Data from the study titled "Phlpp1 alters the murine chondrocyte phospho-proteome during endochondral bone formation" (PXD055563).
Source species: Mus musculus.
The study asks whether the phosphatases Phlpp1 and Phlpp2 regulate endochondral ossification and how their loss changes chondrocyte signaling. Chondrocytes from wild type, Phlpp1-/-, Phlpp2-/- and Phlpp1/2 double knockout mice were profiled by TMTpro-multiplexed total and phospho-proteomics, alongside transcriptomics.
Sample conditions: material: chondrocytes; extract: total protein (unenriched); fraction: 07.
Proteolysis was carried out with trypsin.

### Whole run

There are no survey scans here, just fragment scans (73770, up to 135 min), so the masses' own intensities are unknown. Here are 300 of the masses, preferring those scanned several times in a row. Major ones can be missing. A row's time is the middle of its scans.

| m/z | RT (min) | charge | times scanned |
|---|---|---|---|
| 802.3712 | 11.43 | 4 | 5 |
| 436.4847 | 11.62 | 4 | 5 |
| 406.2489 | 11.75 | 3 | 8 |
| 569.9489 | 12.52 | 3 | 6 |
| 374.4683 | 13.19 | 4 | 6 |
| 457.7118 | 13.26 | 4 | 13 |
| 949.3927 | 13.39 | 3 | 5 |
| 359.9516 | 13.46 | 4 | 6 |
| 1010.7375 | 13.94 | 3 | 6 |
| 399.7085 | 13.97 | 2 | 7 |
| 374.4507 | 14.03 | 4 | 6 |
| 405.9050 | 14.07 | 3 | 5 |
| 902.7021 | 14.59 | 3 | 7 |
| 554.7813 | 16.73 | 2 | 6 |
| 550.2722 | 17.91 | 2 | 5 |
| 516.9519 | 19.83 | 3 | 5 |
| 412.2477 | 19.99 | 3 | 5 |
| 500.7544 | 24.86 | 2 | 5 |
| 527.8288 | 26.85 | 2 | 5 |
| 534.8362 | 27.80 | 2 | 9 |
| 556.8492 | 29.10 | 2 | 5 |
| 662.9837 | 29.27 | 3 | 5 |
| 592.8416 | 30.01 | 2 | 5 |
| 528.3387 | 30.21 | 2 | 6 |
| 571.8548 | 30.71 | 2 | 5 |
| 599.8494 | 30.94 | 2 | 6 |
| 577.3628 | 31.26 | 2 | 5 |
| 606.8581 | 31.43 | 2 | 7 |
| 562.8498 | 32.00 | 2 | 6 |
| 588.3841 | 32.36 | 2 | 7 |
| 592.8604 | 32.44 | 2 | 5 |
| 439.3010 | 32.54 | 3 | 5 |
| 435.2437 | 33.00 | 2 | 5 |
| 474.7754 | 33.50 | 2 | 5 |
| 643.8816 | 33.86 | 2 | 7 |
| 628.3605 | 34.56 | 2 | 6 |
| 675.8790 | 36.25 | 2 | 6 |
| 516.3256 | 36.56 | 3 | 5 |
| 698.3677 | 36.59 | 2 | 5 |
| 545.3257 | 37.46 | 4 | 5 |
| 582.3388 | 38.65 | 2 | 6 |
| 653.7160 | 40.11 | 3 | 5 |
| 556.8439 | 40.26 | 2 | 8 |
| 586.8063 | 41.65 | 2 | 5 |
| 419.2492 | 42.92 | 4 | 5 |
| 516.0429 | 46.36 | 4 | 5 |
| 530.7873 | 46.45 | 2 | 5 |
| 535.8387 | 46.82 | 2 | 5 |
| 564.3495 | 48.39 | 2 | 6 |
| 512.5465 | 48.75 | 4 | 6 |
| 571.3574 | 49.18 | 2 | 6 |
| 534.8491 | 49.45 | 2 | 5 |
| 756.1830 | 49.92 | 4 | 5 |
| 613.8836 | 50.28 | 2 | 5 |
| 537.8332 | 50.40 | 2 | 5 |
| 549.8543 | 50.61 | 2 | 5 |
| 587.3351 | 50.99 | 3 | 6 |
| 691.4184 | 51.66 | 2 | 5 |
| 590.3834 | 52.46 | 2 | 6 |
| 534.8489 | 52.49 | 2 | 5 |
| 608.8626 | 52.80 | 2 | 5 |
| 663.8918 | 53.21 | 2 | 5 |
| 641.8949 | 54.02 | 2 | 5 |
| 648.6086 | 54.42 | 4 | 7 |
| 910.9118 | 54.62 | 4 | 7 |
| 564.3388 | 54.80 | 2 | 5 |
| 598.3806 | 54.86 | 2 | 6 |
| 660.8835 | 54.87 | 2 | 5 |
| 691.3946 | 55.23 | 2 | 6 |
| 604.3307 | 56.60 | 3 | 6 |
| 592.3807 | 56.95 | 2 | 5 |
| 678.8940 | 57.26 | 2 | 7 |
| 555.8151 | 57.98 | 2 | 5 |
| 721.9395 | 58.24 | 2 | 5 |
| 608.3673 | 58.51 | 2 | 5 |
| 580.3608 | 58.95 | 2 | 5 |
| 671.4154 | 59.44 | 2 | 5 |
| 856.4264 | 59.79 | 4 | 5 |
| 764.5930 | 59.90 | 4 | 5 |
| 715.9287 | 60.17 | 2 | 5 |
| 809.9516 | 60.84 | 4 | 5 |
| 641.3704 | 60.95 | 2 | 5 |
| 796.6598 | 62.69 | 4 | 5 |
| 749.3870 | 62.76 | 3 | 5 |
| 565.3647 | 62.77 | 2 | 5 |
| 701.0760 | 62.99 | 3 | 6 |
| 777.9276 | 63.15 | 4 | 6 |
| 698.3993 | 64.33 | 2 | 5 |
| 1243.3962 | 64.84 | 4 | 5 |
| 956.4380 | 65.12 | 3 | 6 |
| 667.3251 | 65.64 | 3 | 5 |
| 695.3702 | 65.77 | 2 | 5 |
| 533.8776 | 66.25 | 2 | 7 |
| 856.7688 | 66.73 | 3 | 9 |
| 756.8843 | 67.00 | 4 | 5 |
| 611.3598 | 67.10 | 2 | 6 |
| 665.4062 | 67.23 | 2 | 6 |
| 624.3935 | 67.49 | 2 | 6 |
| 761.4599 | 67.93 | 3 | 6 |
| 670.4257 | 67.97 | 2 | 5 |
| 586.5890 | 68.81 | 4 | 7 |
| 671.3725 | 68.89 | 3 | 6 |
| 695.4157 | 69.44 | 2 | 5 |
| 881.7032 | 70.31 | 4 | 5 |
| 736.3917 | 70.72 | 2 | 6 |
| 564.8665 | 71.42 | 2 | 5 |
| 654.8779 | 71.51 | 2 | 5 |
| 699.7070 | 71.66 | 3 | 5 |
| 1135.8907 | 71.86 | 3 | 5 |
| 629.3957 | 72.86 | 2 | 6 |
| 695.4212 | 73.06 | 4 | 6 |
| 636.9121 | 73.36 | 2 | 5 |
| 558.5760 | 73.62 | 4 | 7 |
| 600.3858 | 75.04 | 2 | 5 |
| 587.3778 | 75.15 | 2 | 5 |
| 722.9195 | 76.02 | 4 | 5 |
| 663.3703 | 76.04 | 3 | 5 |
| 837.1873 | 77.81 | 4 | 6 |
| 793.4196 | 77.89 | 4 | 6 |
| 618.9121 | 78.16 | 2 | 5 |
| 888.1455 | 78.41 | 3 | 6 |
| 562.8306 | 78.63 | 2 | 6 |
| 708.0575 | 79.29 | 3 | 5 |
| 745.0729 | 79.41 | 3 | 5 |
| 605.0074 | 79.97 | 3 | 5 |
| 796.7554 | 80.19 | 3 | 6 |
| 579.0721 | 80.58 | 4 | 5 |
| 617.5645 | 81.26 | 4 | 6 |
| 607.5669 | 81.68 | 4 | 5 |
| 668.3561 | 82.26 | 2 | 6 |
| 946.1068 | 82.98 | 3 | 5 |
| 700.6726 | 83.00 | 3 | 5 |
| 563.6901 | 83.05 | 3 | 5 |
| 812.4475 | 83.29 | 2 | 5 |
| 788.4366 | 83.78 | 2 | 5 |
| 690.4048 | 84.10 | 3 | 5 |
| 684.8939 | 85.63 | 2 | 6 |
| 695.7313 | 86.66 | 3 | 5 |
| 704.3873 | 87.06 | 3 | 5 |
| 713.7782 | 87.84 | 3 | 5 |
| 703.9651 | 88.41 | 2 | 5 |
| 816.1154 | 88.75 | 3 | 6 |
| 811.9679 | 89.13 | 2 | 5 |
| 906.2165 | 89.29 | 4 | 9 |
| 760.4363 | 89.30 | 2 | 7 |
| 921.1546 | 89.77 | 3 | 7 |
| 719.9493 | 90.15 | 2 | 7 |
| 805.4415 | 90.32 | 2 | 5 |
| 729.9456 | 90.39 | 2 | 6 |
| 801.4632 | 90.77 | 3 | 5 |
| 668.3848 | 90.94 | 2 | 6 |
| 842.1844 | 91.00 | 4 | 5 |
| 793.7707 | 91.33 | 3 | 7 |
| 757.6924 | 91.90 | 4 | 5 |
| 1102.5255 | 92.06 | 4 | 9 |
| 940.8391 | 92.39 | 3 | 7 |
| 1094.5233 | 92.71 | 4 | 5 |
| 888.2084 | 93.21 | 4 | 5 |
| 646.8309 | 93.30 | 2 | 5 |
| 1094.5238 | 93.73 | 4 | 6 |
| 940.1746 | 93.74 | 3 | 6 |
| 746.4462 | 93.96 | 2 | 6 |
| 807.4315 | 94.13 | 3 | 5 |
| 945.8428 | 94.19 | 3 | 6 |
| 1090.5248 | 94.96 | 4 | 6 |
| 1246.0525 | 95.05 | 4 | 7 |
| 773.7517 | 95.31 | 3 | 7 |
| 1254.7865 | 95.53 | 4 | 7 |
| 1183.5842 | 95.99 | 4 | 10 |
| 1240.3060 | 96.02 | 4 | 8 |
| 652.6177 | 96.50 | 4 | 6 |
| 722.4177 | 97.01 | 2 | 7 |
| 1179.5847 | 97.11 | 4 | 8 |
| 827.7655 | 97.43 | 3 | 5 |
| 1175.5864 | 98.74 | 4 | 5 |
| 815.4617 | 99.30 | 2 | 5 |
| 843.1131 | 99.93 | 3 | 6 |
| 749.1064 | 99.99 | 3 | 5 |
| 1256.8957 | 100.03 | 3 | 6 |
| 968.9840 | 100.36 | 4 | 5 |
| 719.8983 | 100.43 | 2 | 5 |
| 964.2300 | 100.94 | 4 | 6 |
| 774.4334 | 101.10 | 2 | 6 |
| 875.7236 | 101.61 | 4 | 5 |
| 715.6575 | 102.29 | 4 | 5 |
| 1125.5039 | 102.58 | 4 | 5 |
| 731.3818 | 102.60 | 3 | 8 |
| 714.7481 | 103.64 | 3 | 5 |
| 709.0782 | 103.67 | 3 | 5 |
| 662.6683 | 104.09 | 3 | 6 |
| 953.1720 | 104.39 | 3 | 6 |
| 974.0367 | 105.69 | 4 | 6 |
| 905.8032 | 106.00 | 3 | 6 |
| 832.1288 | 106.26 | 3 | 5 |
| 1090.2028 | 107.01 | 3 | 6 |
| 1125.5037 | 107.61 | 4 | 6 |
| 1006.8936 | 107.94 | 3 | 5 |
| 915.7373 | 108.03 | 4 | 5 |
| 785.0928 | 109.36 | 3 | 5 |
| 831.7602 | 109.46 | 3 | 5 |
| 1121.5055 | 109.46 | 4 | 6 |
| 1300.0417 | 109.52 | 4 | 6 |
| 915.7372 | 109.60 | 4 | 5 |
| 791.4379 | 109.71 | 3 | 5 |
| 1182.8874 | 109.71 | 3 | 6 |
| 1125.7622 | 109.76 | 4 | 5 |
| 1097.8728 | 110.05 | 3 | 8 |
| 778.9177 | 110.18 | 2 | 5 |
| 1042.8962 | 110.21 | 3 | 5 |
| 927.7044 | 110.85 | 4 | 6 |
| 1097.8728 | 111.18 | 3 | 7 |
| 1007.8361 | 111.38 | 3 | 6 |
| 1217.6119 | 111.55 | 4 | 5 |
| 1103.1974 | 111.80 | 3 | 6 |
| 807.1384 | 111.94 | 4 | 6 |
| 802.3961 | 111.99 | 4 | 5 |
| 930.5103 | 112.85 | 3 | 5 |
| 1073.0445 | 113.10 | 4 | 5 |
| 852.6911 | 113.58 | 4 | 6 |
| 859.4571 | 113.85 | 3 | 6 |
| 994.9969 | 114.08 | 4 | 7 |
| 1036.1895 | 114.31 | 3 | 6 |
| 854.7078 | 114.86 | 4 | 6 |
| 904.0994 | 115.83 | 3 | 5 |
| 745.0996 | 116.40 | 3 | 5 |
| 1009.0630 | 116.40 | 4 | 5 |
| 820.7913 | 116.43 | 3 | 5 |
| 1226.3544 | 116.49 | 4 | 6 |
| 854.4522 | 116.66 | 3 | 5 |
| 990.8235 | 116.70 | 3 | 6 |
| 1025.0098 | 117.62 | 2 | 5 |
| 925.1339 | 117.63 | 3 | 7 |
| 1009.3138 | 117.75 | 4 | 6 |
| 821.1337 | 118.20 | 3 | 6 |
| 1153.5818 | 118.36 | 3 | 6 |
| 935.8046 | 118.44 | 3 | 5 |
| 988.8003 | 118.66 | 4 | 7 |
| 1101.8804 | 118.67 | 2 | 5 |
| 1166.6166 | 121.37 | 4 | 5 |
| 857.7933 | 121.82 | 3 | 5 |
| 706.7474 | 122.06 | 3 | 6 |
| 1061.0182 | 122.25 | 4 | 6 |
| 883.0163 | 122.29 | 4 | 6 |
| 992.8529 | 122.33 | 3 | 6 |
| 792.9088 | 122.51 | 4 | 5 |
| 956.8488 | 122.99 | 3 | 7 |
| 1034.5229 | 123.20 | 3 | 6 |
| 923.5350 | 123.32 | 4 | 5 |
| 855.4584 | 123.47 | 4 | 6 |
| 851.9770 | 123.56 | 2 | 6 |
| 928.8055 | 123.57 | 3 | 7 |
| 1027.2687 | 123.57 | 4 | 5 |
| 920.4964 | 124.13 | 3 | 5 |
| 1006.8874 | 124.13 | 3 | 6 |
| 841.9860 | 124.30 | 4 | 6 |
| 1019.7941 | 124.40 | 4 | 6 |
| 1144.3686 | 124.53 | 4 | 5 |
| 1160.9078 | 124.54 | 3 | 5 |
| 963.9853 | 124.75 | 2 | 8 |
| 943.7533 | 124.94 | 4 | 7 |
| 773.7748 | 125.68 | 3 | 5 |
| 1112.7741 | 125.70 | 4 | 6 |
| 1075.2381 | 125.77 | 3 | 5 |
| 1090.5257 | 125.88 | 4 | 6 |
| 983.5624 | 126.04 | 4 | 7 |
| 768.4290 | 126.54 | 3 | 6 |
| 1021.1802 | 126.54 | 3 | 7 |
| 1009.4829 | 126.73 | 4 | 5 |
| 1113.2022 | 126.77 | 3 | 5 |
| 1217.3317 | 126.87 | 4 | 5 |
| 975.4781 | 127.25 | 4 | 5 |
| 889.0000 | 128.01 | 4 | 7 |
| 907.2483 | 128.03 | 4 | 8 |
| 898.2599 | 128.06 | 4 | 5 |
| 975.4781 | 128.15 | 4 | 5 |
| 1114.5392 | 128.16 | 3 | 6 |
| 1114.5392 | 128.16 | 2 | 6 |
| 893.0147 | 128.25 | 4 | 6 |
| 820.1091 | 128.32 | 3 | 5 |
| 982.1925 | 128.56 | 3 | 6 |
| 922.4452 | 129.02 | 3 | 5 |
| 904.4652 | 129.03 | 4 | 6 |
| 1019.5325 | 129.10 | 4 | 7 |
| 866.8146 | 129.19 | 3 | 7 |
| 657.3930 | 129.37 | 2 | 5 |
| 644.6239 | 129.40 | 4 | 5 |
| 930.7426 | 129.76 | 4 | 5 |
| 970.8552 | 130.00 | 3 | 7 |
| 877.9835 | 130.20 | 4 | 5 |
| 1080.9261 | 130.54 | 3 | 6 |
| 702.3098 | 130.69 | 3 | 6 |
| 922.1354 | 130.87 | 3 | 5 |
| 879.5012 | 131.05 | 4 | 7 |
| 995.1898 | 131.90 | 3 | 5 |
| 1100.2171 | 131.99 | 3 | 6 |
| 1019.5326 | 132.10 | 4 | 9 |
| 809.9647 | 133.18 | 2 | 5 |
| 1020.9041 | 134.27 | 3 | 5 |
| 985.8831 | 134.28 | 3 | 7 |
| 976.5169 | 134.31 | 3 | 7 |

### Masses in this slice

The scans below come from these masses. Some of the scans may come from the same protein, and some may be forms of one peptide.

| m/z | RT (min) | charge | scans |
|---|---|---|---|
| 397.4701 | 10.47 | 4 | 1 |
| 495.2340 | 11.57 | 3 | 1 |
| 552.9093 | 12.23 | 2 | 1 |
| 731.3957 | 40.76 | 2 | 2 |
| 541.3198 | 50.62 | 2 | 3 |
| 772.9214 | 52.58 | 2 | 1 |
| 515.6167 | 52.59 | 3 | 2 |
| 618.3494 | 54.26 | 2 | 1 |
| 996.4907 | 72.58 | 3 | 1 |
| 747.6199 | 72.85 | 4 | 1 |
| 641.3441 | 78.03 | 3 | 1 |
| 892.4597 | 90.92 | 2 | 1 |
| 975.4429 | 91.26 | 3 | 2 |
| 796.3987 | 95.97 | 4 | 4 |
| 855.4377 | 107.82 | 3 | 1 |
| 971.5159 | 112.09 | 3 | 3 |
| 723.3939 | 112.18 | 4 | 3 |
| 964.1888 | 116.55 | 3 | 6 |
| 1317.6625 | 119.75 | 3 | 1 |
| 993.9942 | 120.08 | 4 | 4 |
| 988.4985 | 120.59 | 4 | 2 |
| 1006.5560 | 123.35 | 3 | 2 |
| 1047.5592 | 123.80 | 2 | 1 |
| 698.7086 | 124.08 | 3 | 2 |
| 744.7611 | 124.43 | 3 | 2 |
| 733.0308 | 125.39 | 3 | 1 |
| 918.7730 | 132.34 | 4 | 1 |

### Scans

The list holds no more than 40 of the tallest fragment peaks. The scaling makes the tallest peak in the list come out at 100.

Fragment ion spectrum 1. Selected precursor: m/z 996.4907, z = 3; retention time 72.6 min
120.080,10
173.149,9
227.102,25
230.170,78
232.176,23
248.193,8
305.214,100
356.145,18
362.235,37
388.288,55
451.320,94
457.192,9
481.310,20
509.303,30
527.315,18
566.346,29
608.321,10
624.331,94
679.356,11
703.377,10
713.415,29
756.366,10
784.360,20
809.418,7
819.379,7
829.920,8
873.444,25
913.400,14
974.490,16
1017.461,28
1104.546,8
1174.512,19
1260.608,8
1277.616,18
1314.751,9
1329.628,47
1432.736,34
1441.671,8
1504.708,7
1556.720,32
Rank 1: (+304.21)-GFN(+0.98)C(+57.02)ESK(+304.21)PEPEETC(+57.02)FDK(+304.21)
Reliability: confident
From: Fibronectin (Fn1, P11276)
Labelled peaks:
m/z 451.320: y1
m/z 566.346: y2
m/z 713.415: y3
m/z 873.444: y4
m/z 974.490: y5
m/z 1329.628: y8
m/z 362.235: b1
m/z 509.303: b2
m/z 624.331: b3
m/z 784.360: b4
m/z 913.400: b5
m/z 1432.736: b7
m/z 829.920: b9^2+
m/z 481.310: a2
m/z 756.366: a4
m/z 227.102: int. PE
m/z 356.145: int. EPE
m/z 457.192: int. PEET
m/z 809.418: int. C(+57.02)ESK(+304.21)
m/z 120.080: immonium F
m/z 305.214: whole tag

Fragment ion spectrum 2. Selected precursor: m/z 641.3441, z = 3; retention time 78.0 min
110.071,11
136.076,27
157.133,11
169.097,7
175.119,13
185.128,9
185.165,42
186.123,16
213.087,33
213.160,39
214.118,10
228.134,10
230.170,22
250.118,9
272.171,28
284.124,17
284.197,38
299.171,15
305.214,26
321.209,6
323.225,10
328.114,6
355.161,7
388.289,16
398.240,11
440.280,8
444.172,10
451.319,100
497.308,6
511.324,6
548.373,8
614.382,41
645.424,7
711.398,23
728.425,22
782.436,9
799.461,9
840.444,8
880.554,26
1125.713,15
Rank 1: VIAINVDDPDAANYK(+304.21)
Reliability: confident
From: Inorganic pyrophosphatase (Ppa1, Q9D819)
Labelled peaks:
m/z 451.319: y1
m/z 614.382: y2
m/z 728.425: y3
m/z 799.461: y4
m/z 213.160: b2
m/z 284.197: b3
m/z 511.324: b5
m/z 840.444: b8
m/z 711.398: y3-NH3
m/z 782.436: y4-NH3
m/z 185.165: a2
m/z 157.133: int. IA-CO
m/z 185.128: int. IA
m/z 186.123: int. NV-CO
m/z 213.087: int. DP
m/z 214.118: int. NV
m/z 228.134: int. IN
m/z 284.124: int. PDA
m/z 299.171: int. AIN
m/z 328.114: int. DDP
m/z 355.161: int. PDAA
m/z 398.240: int. AINV
m/z 444.172: int. NVDD
m/z 136.076: immonium Y
m/z 305.214: whole tag

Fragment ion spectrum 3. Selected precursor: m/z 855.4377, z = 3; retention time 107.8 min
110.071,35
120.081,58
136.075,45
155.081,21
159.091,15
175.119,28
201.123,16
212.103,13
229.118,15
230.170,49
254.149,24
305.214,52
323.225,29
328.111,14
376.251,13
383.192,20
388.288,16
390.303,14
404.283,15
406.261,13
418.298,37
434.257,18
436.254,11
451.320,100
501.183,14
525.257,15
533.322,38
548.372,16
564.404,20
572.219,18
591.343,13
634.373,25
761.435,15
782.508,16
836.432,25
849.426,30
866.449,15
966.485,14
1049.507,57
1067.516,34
Rank 1: (+304.21)-EVTSDSGSIVVSGLTPGVEYTY
Reliability: tentative
From: Fibronectin (Fn1, P11276), if the peptide is right
Labelled peaks:
m/z 434.257: b1
m/z 533.322: b2
m/z 634.373: b3
m/z 836.432: b5
m/z 1067.516: b8
m/z 1049.507: b8-H2O
m/z 406.261: a1
m/z 849.426: parent-H2O^3+
m/z 254.149: int. PGV
m/z 383.192: int. PGVE
m/z 136.075: immonium Y
m/z 305.214: whole tag

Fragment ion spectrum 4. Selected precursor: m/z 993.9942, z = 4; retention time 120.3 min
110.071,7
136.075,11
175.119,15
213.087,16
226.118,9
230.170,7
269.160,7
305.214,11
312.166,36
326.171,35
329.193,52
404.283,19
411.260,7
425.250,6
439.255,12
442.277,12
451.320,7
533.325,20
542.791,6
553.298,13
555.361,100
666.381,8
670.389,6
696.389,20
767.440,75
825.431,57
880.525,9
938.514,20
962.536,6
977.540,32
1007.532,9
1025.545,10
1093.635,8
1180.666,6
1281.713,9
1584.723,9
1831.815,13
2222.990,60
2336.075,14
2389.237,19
Rank 1: unknown

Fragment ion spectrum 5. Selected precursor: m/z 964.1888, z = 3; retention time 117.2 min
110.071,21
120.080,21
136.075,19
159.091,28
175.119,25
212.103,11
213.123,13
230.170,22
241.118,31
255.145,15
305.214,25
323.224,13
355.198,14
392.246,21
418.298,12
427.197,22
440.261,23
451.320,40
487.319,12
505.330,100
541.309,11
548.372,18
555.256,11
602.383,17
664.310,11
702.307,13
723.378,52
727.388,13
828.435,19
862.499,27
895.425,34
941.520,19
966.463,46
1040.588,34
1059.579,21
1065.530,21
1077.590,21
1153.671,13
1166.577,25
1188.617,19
Rank 1: (+304.21)-SIPPYNTEVTETTIVITWTPAPR
Reliability: confident
From: Fibronectin (Fn1, P11276)
Labelled peaks:
m/z 175.119: y1
m/z 440.261: y4
m/z 541.309: y5
m/z 727.388: y6
m/z 828.435: y7
m/z 941.520: y8
m/z 1040.588: y9
m/z 1153.671: y10
m/z 392.246: b1
m/z 505.330: b2
m/z 602.383: b3
m/z 862.499: b5
m/z 1077.590: b7
m/z 255.145: y2-NH3
m/z 487.319: b2-H2O
m/z 1059.579: b7-H2O
m/z 1188.617: b8-H2O
m/z 702.307: int. PPYNTE
m/z 136.075: immonium Y
m/z 159.091: immonium W
m/z 305.214: whole tag

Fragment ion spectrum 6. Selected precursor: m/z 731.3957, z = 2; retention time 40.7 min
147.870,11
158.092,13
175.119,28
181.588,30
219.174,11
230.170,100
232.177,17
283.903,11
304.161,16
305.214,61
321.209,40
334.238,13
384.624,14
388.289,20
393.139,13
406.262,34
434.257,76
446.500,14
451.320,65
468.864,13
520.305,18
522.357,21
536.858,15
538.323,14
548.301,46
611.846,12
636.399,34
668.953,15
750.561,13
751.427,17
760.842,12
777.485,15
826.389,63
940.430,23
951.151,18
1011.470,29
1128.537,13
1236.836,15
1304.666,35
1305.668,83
Rank 1: (+304.21)-ENYDNAK(+304.21)
Reliability: confident
From: Attractin (Atrn, Q9WU60)
Labelled peaks:
m/z 451.320: y1
m/z 522.357: y2
m/z 636.399: y3
m/z 751.427: y4
m/z 434.257: b1
m/z 548.301: b2
m/z 826.389: b4
m/z 940.430: b5
m/z 1011.470: b6
m/z 406.262: a1
m/z 520.305: a2
m/z 393.139: int. NYD
m/z 305.214: whole tag

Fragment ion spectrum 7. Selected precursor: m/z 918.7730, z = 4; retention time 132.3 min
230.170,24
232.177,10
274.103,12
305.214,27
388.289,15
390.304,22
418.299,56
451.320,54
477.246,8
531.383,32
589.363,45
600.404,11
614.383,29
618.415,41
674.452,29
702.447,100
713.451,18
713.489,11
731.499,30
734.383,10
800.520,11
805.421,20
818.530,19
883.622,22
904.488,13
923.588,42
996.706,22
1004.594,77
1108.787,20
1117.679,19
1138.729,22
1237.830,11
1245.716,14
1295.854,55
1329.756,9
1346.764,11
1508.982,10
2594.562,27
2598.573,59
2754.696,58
Rank 1: (+304.21)-GLGGIPPPGQSGLAVASALVDISQQMPIVYK(+304.21)
Reliability: tentative
From: Attractin (Atrn, Q9WU60), if the peptide is right
Labelled peaks:
m/z 451.320: y1
m/z 614.383: y2
m/z 713.451: y3
m/z 923.588: y5
m/z 589.363: b4
m/z 702.447: b5
m/z 674.452: a5
m/z 477.246: int. PPPGQ
m/z 305.214: whole tag

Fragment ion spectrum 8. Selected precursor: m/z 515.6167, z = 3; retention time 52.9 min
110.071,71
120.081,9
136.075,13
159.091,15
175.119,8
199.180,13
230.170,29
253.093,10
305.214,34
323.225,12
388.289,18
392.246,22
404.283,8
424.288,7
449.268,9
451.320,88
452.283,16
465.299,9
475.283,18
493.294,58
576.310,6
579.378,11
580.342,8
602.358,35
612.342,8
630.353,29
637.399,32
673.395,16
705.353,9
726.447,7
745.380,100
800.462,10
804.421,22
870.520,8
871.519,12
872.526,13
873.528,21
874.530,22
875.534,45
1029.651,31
Rank 1: (+304.21)-STHDYWK(+304.21)
Reliability: confident
From: Inorganic pyrophosphatase (Ppa1, Q9D819)
Labelled peaks:
m/z 451.320: y1
m/z 637.399: y2
m/z 800.462: y3
m/z 392.246: b1
m/z 493.294: b2
m/z 630.353: b3
m/z 745.380: b4
m/z 475.283: b2-H2O
m/z 612.342: b3-H2O
m/z 465.299: a2
m/z 602.358: a3
m/z 253.093: int. HD
m/z 110.071: immonium H
m/z 136.075: immonium Y
m/z 159.091: immonium W
m/z 305.214: whole tag

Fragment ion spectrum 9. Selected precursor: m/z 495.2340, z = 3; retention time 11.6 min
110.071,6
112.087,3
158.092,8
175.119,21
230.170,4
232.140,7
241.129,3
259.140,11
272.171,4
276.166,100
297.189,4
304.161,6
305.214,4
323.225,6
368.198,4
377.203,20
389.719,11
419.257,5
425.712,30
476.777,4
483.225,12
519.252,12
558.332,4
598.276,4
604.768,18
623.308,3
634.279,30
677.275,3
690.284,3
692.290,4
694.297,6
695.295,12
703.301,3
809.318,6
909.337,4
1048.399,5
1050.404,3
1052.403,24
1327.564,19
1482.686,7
Rank 1: (+304.21)-NRC(+57.02)N(+0.98)DQDTR
Reliability: confident
From: Fibronectin (Fn1, P11276)
Labelled peaks:
m/z 175.119: y1
m/z 276.166: y2
m/z 519.252: y4
m/z 634.279: y5
m/z 909.337: y7
m/z 419.257: b1
m/z 368.198: b3^2+
m/z 425.712: b4^2+
m/z 483.225: b5^2+
m/z 604.768: b7^2+
m/z 158.092: y1-NH3
m/z 259.140: y2-NH3
m/z 558.332: b2-NH3
m/z 112.087: immonium R-NH3
m/z 305.214: whole tag

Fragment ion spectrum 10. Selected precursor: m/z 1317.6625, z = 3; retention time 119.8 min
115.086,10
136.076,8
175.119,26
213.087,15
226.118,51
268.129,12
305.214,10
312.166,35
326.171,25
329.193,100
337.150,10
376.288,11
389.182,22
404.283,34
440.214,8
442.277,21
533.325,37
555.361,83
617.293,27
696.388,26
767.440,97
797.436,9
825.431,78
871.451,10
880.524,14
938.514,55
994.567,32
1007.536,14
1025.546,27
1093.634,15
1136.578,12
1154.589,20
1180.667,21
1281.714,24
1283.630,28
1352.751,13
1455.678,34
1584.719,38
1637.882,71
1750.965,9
Rank 1: (+304.21)-VEYELSEEGDEPQYLDLPSTATSVNIPDLLPGR
Reliability: confident
From: Fibronectin (Fn1, P11276)
Labelled peaks:
m/z 175.119: y1
m/z 329.193: y3
m/z 442.277: y4
m/z 555.361: y5
m/z 767.440: y7
m/z 880.524: y8
m/z 994.567: y9
m/z 1093.634: y10
m/z 1180.667: y11
m/z 1281.714: y12
m/z 1352.751: y13
m/z 1637.882: y16
m/z 1750.965: y17
m/z 404.283: b1
m/z 533.325: b2
m/z 696.388: b3
m/z 825.431: b4
m/z 938.514: b5
m/z 1025.546: b6
m/z 1154.589: b7
m/z 1283.630: b8
m/z 1455.678: b10
m/z 1584.719: b11
m/z 312.166: y3-NH3
m/z 1007.536: b6-H2O
m/z 1136.578: b7-H2O
m/z 376.288: a1
m/z 797.436: a4
m/z 213.087: int. PD
m/z 226.118: int. PQ
m/z 326.171: int. DLP
m/z 389.182: int. PQY
m/z 440.214: int. NIPD
m/z 617.293: int. PQYLD
m/z 136.076: immonium Y
m/z 305.214: whole tag

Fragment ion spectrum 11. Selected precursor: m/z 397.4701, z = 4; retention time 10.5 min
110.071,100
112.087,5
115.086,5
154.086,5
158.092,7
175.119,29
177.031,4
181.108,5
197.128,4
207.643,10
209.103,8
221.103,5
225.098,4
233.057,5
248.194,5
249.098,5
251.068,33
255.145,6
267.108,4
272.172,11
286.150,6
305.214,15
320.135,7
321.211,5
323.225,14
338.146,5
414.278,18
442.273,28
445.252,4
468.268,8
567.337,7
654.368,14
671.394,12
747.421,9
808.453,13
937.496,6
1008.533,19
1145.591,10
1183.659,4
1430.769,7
Rank 1: (+304.21)-HHAEHSVGRPR
Reliability: confident
From: Fibronectin (Fn1, P11276)
Labelled peaks:
m/z 175.119: y1
m/z 272.172: y2
m/z 671.394: y6
m/z 808.453: y7
m/z 937.496: y8
m/z 1008.533: y9
m/z 1145.591: y10
m/z 442.273: b1
m/z 158.092: y1-NH3
m/z 255.145: y2-NH3
m/z 468.268: y4-NH3
m/z 567.337: y5-NH3
m/z 654.368: y6-NH3
m/z 414.278: a1
m/z 181.108: int. HA-CO
m/z 209.103: int. HA
m/z 225.098: int. HS
m/z 249.098: int. EH-H2O
m/z 267.108: int. EH
m/z 320.135: int. HAE-H2O
m/z 338.146: int. HAE
m/z 110.071: immonium H
m/z 112.087: immonium R-NH3
m/z 305.214: whole tag

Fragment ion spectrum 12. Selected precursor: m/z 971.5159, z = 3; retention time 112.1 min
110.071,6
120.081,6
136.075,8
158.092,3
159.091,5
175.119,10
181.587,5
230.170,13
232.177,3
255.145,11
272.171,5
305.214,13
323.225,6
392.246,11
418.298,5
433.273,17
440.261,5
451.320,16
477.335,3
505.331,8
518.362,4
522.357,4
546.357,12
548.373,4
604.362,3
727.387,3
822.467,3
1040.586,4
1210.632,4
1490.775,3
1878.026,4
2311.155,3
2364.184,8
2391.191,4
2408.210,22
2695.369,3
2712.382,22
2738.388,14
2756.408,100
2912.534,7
Rank 1: (+304.21)-SIPPYNTEVTETTIVITWTPAPR with a sodium ion in place of a proton (+21.982 Da); the site is not settled
Reliability: tentative
From: Fibronectin (Fn1, P11276), if the peptide is right
Labelled peaks:
m/z 175.119: y1
m/z 272.171: y2
m/z 440.261: y4
m/z 727.387: y6
m/z 1040.586: y9
m/z 2311.155: y20
m/z 2408.210: y21
m/z 392.246: b1
m/z 505.331: b2
m/z 158.092: y1-NH3
m/z 255.145: y2-NH3
m/z 2391.191: y21-NH3
m/z 477.335: a2
m/z 2912.534: parent
m/z 136.075: immonium Y
m/z 159.091: immonium W
m/z 305.214: whole tag

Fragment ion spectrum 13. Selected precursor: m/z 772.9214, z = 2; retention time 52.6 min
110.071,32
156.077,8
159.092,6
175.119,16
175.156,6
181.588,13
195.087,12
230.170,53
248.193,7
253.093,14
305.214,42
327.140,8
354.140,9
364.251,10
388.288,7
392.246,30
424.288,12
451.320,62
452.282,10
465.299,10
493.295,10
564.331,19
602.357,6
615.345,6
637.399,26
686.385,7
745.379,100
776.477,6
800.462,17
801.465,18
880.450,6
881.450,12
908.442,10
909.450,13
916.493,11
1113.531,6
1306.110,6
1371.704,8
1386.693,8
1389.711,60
Same neutral mass as scan 8, in a different charge state and at about the same time. The peaks in common include scan 8's b1, b2, b4, y1, y2 and y3.
Rank 1: (+304.21)-STHDYWK(+304.21)
Reliability: fairly confident
From: Inorganic pyrophosphatase (Ppa1, Q9D819)
Labelled peaks:
m/z 451.320: y1
m/z 637.399: y2
m/z 800.462: y3
m/z 392.246: b1
m/z 493.295: b2
m/z 745.379: b4
m/z 908.442: b5
m/z 364.251: a1
m/z 465.299: a2
m/z 602.357: a3
m/z 880.450: a5
m/z 253.093: int. HD
m/z 354.140: int. THD
m/z 110.071: immonium H
m/z 159.092: immonium W
m/z 305.214: whole tag

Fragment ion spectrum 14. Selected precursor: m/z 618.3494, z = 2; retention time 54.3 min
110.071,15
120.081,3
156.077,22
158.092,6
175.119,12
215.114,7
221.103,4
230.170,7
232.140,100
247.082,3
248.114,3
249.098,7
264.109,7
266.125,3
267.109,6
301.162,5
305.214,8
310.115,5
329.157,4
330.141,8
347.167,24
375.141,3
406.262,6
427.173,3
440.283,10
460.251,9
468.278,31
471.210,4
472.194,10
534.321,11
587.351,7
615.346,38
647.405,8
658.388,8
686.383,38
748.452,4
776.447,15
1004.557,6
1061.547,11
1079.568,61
Rank 1: (+304.21)-TQLEIN(+0.98)GR
Reliability: confident
From: Muscleblind-like protein 1 (Mbnl1, Q9JKP5) (or a close relative)
Labelled peaks:
m/z 175.119: y1
m/z 232.140: y2
m/z 347.167: y3
m/z 460.251: y4
m/z 406.262: b1
m/z 534.321: b2
m/z 647.405: b3
m/z 776.447: b4
m/z 1004.557: b6
m/z 158.092: y1-NH3
m/z 215.114: y2-NH3
m/z 329.157: y3-H2O
m/z 330.141: y3-NH3
m/z 748.452: a4
m/z 305.214: whole tag

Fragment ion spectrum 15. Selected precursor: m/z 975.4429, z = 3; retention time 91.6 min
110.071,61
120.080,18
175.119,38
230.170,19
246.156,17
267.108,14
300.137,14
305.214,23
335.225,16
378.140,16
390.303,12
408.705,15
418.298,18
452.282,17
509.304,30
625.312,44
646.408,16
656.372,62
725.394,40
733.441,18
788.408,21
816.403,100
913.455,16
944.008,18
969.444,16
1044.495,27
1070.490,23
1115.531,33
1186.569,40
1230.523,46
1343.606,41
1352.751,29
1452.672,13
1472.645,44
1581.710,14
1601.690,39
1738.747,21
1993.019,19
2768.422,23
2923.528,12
Rank 1: (+304.21)-FGFC(+57.02)PMAAHEEIC(+57.02)TTNEGVMYR
Reliability: confident
From: Fibronectin (Fn1, P11276)
Labelled peaks:
m/z 175.119: y1
m/z 625.312: y5
m/z 969.444: y8
m/z 1070.490: y9
m/z 1230.523: y10
m/z 1343.606: y11
m/z 1472.645: y12
m/z 1601.690: y13
m/z 1738.747: y14
m/z 452.282: b1
m/z 509.304: b2
m/z 656.372: b3
m/z 816.403: b4
m/z 913.455: b5
m/z 1044.495: b6
m/z 1115.531: b7
m/z 1186.569: b8
m/z 1452.672: b10
m/z 1581.710: b11
m/z 788.408: a4
m/z 267.108: int. HE
m/z 300.137: int. PMA
m/z 110.071: immonium H
m/z 120.080: immonium F
m/z 305.214: whole tag

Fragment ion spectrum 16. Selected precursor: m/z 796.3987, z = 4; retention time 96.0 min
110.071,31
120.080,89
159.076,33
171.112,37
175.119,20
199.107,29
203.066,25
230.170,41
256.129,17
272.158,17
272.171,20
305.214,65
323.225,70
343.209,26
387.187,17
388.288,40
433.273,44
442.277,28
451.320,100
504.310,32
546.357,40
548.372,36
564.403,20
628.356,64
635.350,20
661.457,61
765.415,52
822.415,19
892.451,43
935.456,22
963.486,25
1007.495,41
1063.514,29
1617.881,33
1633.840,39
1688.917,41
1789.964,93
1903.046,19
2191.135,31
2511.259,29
Rank 1: (+304.21)-TGLDSPTGFDSSDITANSFTVHWVAPR
Reliability: tentative
From: Fibronectin (Fn1, P11276), if the peptide is right
Labelled peaks:
m/z 175.119: y1
m/z 272.171: y2
m/z 343.209: y3
m/z 442.277: y4
m/z 628.356: y5
m/z 765.415: y6
m/z 935.456: y17-H2O^2+
m/z 548.372: a3
m/z 256.129: int. PTG
m/z 110.071: immonium H
m/z 120.080: immonium F
m/z 305.214: whole tag

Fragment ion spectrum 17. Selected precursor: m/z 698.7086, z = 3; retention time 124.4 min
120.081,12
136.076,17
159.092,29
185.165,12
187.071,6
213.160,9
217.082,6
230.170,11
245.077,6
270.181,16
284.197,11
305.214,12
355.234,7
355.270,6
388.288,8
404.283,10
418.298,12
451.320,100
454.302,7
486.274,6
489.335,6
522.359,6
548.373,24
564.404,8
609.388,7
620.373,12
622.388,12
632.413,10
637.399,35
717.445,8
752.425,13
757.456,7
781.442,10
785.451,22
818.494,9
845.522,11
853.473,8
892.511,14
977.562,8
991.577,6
Rank 1: VLGILAMIDEGETDWK(+304.21)
Reliability: fairly confident
From: Inorganic pyrophosphatase (Ppa1, Q9D819)
Labelled peaks:
m/z 451.320: y1
m/z 637.399: y2
m/z 752.425: y3
m/z 853.473: y4
m/z 213.160: b2
m/z 270.181: b3
m/z 620.373: y2-NH3
m/z 185.165: a2
m/z 187.071: int. EG
m/z 217.082: int. TD
m/z 245.077: int. DE
m/z 284.197: int. LGI
m/z 355.234: int. GILA
m/z 159.092: immonium W
m/z 305.214: whole tag

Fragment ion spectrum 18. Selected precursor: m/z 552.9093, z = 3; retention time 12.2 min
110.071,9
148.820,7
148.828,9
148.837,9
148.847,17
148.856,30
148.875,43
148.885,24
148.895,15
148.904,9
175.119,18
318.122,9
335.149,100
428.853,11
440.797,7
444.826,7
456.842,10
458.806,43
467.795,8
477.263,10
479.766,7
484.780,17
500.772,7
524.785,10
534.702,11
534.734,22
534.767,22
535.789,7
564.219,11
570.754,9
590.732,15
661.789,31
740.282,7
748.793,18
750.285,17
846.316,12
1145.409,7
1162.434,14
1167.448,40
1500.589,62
Rank 1: (+304.21)-GN(+0.98)C(+57.02)NRGENDC(+57.02)R
Reliability: confident
From: Muscleblind-like protein 1 (Mbnl1, Q9JKP5)
Labelled peaks:
m/z 175.119: y1
m/z 335.149: y2
m/z 564.219: y4
m/z 750.285: y6
m/z 590.732: y9^2+
m/z 477.263: b2
m/z 661.789: b9^2+
m/z 318.122: y2-NH3

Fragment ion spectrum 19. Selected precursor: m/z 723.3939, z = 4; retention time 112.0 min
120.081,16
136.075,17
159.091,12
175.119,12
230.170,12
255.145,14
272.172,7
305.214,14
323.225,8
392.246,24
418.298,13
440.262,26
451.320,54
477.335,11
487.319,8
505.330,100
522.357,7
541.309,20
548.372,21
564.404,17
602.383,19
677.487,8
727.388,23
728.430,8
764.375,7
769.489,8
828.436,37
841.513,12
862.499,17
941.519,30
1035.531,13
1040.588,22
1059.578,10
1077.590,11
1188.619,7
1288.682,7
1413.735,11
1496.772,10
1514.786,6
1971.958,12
Same neutral mass as scan 5, in a different charge state, but 5 min earlier. Shared peaks include that scan's b7, y1, y4, y5, y6, y7, y8 and y9.
Rank 1: (+304.21)-SIPPYNTEVTETTIVITWTPAPR
Reliability: confident
From: Fibronectin (Fn1, P11276)
Labelled peaks:
m/z 175.119: y1
m/z 272.172: y2
m/z 440.262: y4
m/z 541.309: y5
m/z 727.388: y6
m/z 828.436: y7
m/z 941.519: y8
m/z 1040.588: y9
m/z 392.246: b1
m/z 505.330: b2
m/z 602.383: b3
m/z 862.499: b5
m/z 1077.590: b7
m/z 255.145: y2-NH3
m/z 487.319: b2-H2O
m/z 1059.578: b7-H2O
m/z 1188.619: b8-H2O
m/z 1288.682: b9-NH3
m/z 477.335: a2
m/z 136.075: immonium Y
m/z 159.091: immonium W
m/z 305.214: whole tag

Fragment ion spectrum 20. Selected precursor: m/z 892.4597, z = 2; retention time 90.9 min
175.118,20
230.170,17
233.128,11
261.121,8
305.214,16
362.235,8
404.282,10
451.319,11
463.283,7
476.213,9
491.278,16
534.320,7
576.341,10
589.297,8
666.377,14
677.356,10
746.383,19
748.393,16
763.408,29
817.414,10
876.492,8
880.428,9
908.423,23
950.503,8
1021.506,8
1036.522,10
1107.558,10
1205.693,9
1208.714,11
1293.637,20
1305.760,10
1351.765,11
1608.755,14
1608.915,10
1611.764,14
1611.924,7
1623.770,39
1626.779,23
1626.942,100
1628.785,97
Rank 1: (+304.21)-GEWAC(+57.02)IPYSQLR
Reliability: confident
From: Fibronectin (Fn1, P11276)
Labelled peaks:
m/z 175.118: y1
m/z 763.408: y6
m/z 876.492: y7
m/z 1036.522: y8
m/z 1107.558: y9
m/z 1293.637: y10
m/z 362.235: b1
m/z 491.278: b2
m/z 677.356: b3
m/z 748.393: b4
m/z 908.423: b5
m/z 1021.506: b6
m/z 746.383: y6-NH3
m/z 463.283: a2
m/z 880.428: a5
m/z 476.213: int. PYSQ
m/z 589.297: int. PYSQL
m/z 305.214: whole tag

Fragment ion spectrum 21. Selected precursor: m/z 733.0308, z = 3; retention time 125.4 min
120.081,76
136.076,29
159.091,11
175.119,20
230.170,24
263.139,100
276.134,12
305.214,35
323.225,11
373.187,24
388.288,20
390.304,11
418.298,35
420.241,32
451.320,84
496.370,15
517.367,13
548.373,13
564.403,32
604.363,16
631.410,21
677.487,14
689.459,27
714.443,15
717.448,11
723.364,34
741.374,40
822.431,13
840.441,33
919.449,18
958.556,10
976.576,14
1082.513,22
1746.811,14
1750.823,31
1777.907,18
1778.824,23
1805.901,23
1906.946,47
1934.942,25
Rank 1: (+304.21)-DFSSVFQYLREEEPF
Reliability: confident
From: 3-hydroxyisobutyrate dehydrogenase, mitochondrial (Hibadh, Q99L13)
Labelled peaks:
m/z 263.139: y2
m/z 919.449: y7
m/z 1082.513: y8
m/z 420.241: b1
m/z 741.374: b4
m/z 840.441: b5
m/z 1805.901: b12
m/z 1934.942: b13
m/z 723.364: b4-H2O
m/z 822.431: b5-H2O
m/z 1777.907: a12
m/z 1906.946: a13
m/z 276.134: int. FQ
m/z 120.081: immonium F
m/z 136.076: immonium Y
m/z 305.214: whole tag

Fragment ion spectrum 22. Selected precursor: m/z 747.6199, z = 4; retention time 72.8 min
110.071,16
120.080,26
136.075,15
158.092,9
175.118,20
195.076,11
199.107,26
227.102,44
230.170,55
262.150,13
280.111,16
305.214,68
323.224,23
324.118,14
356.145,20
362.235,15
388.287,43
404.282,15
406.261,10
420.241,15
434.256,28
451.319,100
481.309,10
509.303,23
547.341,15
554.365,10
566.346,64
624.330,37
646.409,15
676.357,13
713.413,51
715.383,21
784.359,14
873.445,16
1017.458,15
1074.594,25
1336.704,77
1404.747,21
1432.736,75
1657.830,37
Same neutral mass as scan 1, at another charge and at about the same time. The peaks in common include scan 1's b2, b3, b4, b7, y1, y2, y3 and y4.
Rank 1: (+304.21)-GFN(+0.98)C(+57.02)ESK(+304.21)PEPEETC(+57.02)FDK(+304.21)
Reliability: confident
From: Fibronectin (Fn1, P11276)
Labelled peaks:
m/z 451.319: y1
m/z 566.346: y2
m/z 713.413: y3
m/z 873.445: y4
m/z 362.235: b1
m/z 509.303: b2
m/z 624.330: b3
m/z 784.359: b4
m/z 1432.736: b7
m/z 481.309: a2
m/z 1404.747: a7
m/z 356.145: int. EPE
m/z 120.080: immonium F
m/z 305.214: whole tag

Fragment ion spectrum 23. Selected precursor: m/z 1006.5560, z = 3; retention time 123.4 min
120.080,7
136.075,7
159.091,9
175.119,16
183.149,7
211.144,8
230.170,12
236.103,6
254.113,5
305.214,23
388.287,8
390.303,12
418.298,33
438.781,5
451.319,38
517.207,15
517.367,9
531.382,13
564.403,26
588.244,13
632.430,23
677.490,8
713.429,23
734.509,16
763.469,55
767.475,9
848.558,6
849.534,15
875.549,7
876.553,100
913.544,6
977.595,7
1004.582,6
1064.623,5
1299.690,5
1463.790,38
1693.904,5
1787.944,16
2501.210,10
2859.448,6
Rank 1: (+304.21)-IITMLPSSMNAVEVYSGAN(+0.98)GILK(+304.21)
Reliability: confident
From: 3-hydroxyisobutyrate dehydrogenase, mitochondrial (Hibadh, Q99L13)
Labelled peaks:
m/z 451.319: y1
m/z 564.403: y2
m/z 677.490: y3
m/z 734.509: y4
m/z 849.534: y5
m/z 977.595: y7
m/z 1064.623: y8
m/z 418.298: b1
m/z 531.382: b2
m/z 632.430: b3
m/z 763.469: b4
m/z 876.553: b5
m/z 1463.790: b11
m/z 390.303: a1
m/z 848.558: a5
m/z 183.149: int. LP-CO
m/z 211.144: int. LP
m/z 517.207: int. PSSMN
m/z 588.244: int. PSSMNA
m/z 136.075: immonium Y
m/z 305.214: whole tag

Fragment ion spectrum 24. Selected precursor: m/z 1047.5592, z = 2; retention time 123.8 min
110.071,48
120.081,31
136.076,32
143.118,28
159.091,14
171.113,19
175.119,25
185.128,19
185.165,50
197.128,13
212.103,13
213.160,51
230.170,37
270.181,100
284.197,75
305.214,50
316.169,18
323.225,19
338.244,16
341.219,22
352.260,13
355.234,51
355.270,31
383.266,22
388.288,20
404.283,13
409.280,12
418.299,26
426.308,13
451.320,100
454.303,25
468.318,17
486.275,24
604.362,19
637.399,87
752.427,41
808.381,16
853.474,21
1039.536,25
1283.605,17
Same neutral mass as scan 17, in a different charge state. The peaks in common include scan 17's b2, b3, y1, y2, y3 and y4.
Rank 1: VLGILAMIDEGETDWK(+304.21)
Reliability: confident
From: Inorganic pyrophosphatase (Ppa1, Q9D819)
Labelled peaks:
m/z 451.320: y1
m/z 637.399: y2
m/z 752.427: y3
m/z 853.474: y4
m/z 1039.536: y6
m/z 1283.605: y8
m/z 213.160: b2
m/z 270.181: b3
m/z 383.266: b4
m/z 185.165: a2
m/z 355.270: a4
m/z 143.118: int. LG-CO
m/z 171.113: int. LG
m/z 185.128: int. LA
m/z 284.197: int. LGI
m/z 316.169: int. LAM
m/z 355.234: int. GILA
m/z 159.091: immonium W
m/z 305.214: whole tag

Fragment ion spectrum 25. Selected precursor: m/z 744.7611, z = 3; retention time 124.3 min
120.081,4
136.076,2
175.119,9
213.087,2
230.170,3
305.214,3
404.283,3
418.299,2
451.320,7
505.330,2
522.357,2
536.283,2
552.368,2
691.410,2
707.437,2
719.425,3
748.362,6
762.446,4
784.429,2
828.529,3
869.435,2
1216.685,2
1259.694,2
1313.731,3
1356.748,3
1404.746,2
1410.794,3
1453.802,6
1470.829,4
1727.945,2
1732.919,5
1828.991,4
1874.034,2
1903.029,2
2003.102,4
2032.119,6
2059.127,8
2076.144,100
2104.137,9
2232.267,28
Rank 1: (+304.21)-VTWAPPPSIELTNLLVR + a sodium ion in place of a proton (+21.982 Da) (site open)
Reliability: tentative
From: Fibronectin (Fn1, P11276), if the peptide is right
Labelled peaks:
m/z 175.119: y1
m/z 828.529: y7
m/z 1470.829: y13
m/z 1727.945: y15
m/z 1828.991: y16
m/z 404.283: b1
m/z 505.330: b2
m/z 691.410: b3
m/z 762.446: b4
m/z 1404.746: b10
m/z 1732.919: b13
m/z 1259.694: y11-NH3
m/z 1356.748: y12-NH3
m/z 1453.802: y13-NH3
m/z 2232.267: parent
m/z 305.214: whole tag

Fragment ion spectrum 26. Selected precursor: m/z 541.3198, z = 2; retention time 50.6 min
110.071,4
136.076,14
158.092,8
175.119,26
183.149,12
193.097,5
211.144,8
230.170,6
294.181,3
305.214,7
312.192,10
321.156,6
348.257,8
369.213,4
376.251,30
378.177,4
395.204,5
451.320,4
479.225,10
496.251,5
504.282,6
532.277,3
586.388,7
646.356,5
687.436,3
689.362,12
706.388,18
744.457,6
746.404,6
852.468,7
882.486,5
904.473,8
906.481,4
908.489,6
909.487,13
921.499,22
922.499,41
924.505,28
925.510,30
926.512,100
Rank 1: (+304.21)-APITGYR
Reliability: confident
From: Fibronectin (Fn1, P11276)
Labelled peaks:
m/z 175.119: y1
m/z 395.204: y3
m/z 496.251: y4
m/z 706.388: y6
m/z 376.251: b1
m/z 586.388: b3
m/z 687.436: b4
m/z 744.457: b5
m/z 158.092: y1-NH3
m/z 321.156: y2-NH3
m/z 378.177: y3-NH3
m/z 479.225: y4-NH3
m/z 689.362: y6-NH3
m/z 348.257: a1
m/z 294.181: int. PIT-H2O
m/z 312.192: int. PIT
m/z 369.213: int. PITG
m/z 532.277: int. PITGY
m/z 136.076: immonium Y
m/z 305.214: whole tag

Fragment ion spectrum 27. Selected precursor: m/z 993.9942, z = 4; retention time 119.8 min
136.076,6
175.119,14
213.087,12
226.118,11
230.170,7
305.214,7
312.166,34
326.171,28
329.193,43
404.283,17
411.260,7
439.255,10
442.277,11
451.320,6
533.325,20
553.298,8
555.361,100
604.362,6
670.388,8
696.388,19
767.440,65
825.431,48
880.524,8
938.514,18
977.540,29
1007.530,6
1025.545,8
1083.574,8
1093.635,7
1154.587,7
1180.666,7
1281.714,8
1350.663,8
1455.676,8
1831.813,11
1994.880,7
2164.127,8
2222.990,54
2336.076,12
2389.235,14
Compared with scan 10, this peptide measures about 21.98 Da heavier. Shared peaks include scan 10's y3, y4, y5, y7, y8, y10, y11 and y12.
Rank 1: (+304.21)-VEYELSEEGDEPQYLDLPSTATSVNIPDLLPGR and a sodium ion in place of a proton (+21.982 Da), position not fixed by the fragments
Reliability: fairly confident
From: Fibronectin (Fn1, P11276)
Labelled peaks:
m/z 175.119: y1
m/z 329.193: y3
m/z 442.277: y4
m/z 555.361: y5
m/z 670.388: y6
m/z 767.440: y7
m/z 880.524: y8
m/z 1093.635: y10
m/z 1180.666: y11
m/z 1281.714: y12
m/z 2164.127: y20
m/z 2389.235: y22
m/z 404.283: b1
m/z 533.325: b2
m/z 696.388: b3
m/z 825.431: b4
m/z 938.514: b5
m/z 1025.545: b6
m/z 1154.587: b7
m/z 1455.676: b10
m/z 2222.990: b16
m/z 2336.076: b17
m/z 312.166: y3-NH3
m/z 977.540: y9-NH3
m/z 1007.530: b6-H2O
m/z 213.087: int. PD
m/z 226.118: int. PQ
m/z 326.171: int. IPD
m/z 439.255: int. IPDL
m/z 136.076: immonium Y
m/z 305.214: whole tag

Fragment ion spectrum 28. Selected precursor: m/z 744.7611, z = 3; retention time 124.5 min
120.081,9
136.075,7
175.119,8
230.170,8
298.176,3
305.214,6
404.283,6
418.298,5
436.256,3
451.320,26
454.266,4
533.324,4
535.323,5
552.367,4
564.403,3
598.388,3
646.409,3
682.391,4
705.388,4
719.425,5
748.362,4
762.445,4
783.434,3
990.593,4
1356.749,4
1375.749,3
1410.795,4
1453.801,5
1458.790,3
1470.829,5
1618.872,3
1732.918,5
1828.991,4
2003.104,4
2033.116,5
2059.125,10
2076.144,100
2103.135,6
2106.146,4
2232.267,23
Rank 1: (+304.21)-VTWAPPPSIELTNLLVR + a sodium ion in place of a proton (+21.982 Da) (site open)
Reliability: tentative
From: Fibronectin (Fn1, P11276), if the peptide is right
Labelled peaks:
m/z 175.119: y1
m/z 1470.829: y13
m/z 1828.991: y16
m/z 404.283: b1
m/z 762.445: b4
m/z 1618.872: b12
m/z 1732.918: b13
m/z 1356.749: y12-NH3
m/z 1453.801: y13-NH3
m/z 2232.267: parent
m/z 305.214: whole tag

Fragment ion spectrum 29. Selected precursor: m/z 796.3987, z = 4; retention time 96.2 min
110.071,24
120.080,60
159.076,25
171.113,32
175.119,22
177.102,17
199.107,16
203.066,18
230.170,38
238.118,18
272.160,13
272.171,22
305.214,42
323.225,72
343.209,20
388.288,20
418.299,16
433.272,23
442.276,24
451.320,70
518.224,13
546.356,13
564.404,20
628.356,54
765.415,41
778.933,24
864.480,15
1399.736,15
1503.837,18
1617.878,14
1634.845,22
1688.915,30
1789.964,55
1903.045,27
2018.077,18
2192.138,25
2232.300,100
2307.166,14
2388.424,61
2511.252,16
Rank 1: (+304.21)-TGLDSPTGFDSSDITANSFTVHWVAPR
Reliability: fairly confident
From: Fibronectin (Fn1, P11276)
Labelled peaks:
m/z 175.119: y1
m/z 272.171: y2
m/z 343.209: y3
m/z 442.276: y4
m/z 628.356: y5
m/z 765.415: y6
m/z 864.480: y7
m/z 518.224: int. PTGFD
m/z 110.071: immonium H
m/z 120.080: immonium F
m/z 305.214: whole tag

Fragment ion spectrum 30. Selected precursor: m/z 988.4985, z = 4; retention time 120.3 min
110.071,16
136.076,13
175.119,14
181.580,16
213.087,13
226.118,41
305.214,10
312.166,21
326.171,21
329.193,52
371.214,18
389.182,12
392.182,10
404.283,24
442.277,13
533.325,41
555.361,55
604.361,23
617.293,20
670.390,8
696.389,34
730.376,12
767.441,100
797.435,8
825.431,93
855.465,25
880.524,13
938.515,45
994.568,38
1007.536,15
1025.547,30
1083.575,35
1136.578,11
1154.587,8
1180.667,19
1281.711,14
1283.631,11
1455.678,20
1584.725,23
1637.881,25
The same neutral mass as scan 10, at another charge. Shared peaks include scan 10's y4, y5, y7, y8, y9, y11, y12 and y16.
Rank 1: (+304.21)-VEYELSEEGDEPQYLDLPSTATSVNIPDLLPGR
Reliability: confident
From: Fibronectin (Fn1, P11276)
Labelled peaks:
m/z 175.119: y1
m/z 329.193: y3
m/z 442.277: y4
m/z 555.361: y5
m/z 670.390: y6
m/z 767.441: y7
m/z 880.524: y8
m/z 994.568: y9
m/z 1180.667: y11
m/z 1281.711: y12
m/z 1637.881: y16
m/z 404.283: b1
m/z 533.325: b2
m/z 696.389: b3
m/z 825.431: b4
m/z 938.515: b5
m/z 1025.547: b6
m/z 1154.587: b7
m/z 1283.631: b8
m/z 1455.678: b10
m/z 1584.725: b11
m/z 312.166: y3-NH3
m/z 1007.536: b6-H2O
m/z 1136.578: b7-H2O
m/z 797.435: a4
m/z 213.087: int. PD
m/z 226.118: int. PQ
m/z 326.171: int. DLP
m/z 389.182: int. PQY
m/z 392.182: int. YLD
m/z 617.293: int. PQYLD
m/z 730.376: int. PQYLDL
m/z 136.076: immonium Y
m/z 305.214: whole tag

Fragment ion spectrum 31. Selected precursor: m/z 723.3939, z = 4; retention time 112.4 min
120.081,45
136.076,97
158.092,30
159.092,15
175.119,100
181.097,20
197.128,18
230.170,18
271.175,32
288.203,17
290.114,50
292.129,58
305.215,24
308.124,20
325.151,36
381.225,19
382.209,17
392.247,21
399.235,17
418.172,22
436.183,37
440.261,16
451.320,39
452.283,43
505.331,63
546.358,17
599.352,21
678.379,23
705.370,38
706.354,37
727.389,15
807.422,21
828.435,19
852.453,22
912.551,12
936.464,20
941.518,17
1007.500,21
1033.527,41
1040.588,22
Same precursor as scan 19 and at about the same time. Shared peaks include scan 19's b1, b2, y1, y4, y6, y7, y8 and y9.
Rank 1: (+304.21)-SIPPYNTEVTETTIVITWTPAPR
Reliability: fairly confident
From: Fibronectin (Fn1, P11276)
Labelled peaks:
m/z 175.119: y1
m/z 440.261: y4
m/z 727.389: y6
m/z 828.435: y7
m/z 941.518: y8
m/z 1040.588: y9
m/z 392.247: b1
m/z 505.331: b2
m/z 158.092: y1-NH3
m/z 136.076: immonium Y
m/z 159.092: immonium W
m/z 305.215: whole tag

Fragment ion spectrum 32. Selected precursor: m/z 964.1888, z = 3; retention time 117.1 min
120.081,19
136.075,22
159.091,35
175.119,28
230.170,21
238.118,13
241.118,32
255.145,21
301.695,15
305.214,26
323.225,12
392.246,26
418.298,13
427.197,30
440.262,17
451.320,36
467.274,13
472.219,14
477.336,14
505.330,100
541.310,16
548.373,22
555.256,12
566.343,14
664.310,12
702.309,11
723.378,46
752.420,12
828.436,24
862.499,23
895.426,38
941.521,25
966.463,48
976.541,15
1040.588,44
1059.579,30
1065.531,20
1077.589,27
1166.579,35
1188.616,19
Same precursor as scan 5 and at about the same time. Recurring here: that scan's b5, b7, y1, y4, y5, y7, y8 and y9.
Rank 1: (+304.21)-SIPPYNTEVTETTIVITWTPAPR
Reliability: confident
From: Fibronectin (Fn1, P11276)
Labelled peaks:
m/z 175.119: y1
m/z 440.262: y4
m/z 541.310: y5
m/z 828.436: y7
m/z 941.521: y8
m/z 1040.588: y9
m/z 392.246: b1
m/z 505.330: b2
m/z 862.499: b5
m/z 976.541: b6
m/z 1077.589: b7
m/z 255.145: y2-NH3
m/z 1059.579: b7-H2O
m/z 1188.616: b8-H2O
m/z 477.336: a2
m/z 472.219: int. PPYN
m/z 702.309: int. PPYNTE
m/z 136.075: immonium Y
m/z 159.091: immonium W
m/z 305.214: whole tag

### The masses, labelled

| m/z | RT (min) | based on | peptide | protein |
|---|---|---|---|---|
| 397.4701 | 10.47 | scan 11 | (+304.21)-HHAEHSVGRPR | Fn1 |
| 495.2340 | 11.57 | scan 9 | (+304.21)-NRC(+57.02)N(+0.98)DQDTR | Fn1 |
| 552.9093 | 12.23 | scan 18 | (+304.21)-GN(+0.98)C(+57.02)NRGENDC(+57.02)R | Mbnl1 |
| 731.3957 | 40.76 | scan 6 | (+304.21)-ENYDNAK(+304.21) | Atrn |
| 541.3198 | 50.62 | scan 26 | (+304.21)-APITGYR | Fn1 |
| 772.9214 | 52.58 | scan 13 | (+304.21)-STHDYWK(+304.21) | Ppa1 |
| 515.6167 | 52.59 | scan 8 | (+304.21)-STHDYWK(+304.21) | Ppa1 |
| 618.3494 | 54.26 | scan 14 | (+304.21)-TQLEIN(+0.98)GR | Mbnl1 (or a close relative) |
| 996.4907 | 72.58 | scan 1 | (+304.21)-GFN(+0.98)C(+57.02)ESK(+304.21)PEPEETC(+57.02)FDK(+304.21) | Fn1 |
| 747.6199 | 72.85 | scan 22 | (+304.21)-GFN(+0.98)C(+57.02)ESK(+304.21)PEPEETC(+57.02)FDK(+304.21) | Fn1 |
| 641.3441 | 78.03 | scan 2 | VIAINVDDPDAANYK(+304.21) | Ppa1 |
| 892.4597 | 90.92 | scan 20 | (+304.21)-GEWAC(+57.02)IPYSQLR | Fn1 |
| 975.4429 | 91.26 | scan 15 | (+304.21)-FGFC(+57.02)PMAAHEEIC(+57.02)TTNEGVMYR | Fn1 |
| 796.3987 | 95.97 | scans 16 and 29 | (+304.21)-TGLDSPTGFDSSDITANSFTVHWVAPR | Fn1 |
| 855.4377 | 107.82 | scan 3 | (+304.21)-EVTSDSGSIVVSGLTPGVEYTY (uncertain) | Fn1, if the peptide is right |
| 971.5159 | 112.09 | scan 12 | (+304.21)-SIPPYNTEVTETTIVITWTPAPR with a sodium ion in place of a proton (+21.982 Da) (unlocalised) (only a guess) | Fn1, if the peptide is right |
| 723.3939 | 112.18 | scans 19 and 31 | (+304.21)-SIPPYNTEVTETTIVITWTPAPR | Fn1 |
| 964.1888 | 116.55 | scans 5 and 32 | (+304.21)-SIPPYNTEVTETTIVITWTPAPR | Fn1 |
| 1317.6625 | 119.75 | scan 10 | (+304.21)-VEYELSEEGDEPQYLDLPSTATSVNIPDLLPGR | Fn1 |
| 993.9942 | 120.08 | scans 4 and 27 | (+304.21)-VEYELSEEGDEPQYLDLPSTATSVNIPDLLPGR plus a sodium ion in place of a proton (+21.982 Da), site not determined | Fn1 |
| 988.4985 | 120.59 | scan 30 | (+304.21)-VEYELSEEGDEPQYLDLPSTATSVNIPDLLPGR | Fn1 |
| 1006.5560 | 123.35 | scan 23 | (+304.21)-IITMLPSSMNAVEVYSGAN(+0.98)GILK(+304.21) | Hibadh |
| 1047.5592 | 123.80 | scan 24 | VLGILAMIDEGETDWK(+304.21) | Ppa1 |
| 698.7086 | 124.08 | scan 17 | VLGILAMIDEGETDWK(+304.21) | Ppa1 |
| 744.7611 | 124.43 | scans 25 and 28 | (+304.21)-VTWAPPPSIELTNLLVR + a sodium ion in place of a proton (+21.982 Da) (site open) (only a guess) | Fn1, if the peptide is right |
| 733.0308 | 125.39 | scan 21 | (+304.21)-DFSSVFQYLREEEPF | Hibadh |
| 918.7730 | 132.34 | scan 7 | (+304.21)-GLGGIPPPGQSGLAVASALVDISQQMPIVYK(+304.21) (uncertain) | Atrn, if the peptide is right |

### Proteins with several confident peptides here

- Scans 1, 5, 9, 10, 11, 15, 19, 20, 22, 26, 27, 29, 30, 31 and 32: 9 peptides of Fibronectin (Fn1, P11276). These scans cover residues 85-101, 230-238, 458-479, 504-515, 751-783, 835-841, 1089-1111, 1446-1472 and 1482-1492 of its 2477 residues. Scans 3, 12, 16, 25 and 28 may belong here too.
- Scans 2, 8, 13, 17 and 24: 3 peptides of Inorganic pyrophosphatase (Ppa1, Q9D819). These scans cover residues 140-170 and 222-228 of its 289 residues.
- Scans 14 and 18: 2 peptides of Muscleblind-like protein 1 (Mbnl1, Q9JKP5). These scans cover residues 77-84 and 190-200 of its 341 residues. 1 of the peptides could also come from a close relative.
- Scans 21 and 23: 2 peptides of 3-hydroxyisobutyrate dehydrogenase, mitochondrial (Hibadh, Q99L13). These scans cover residues 98-120 and 321-335 of its 335 residues.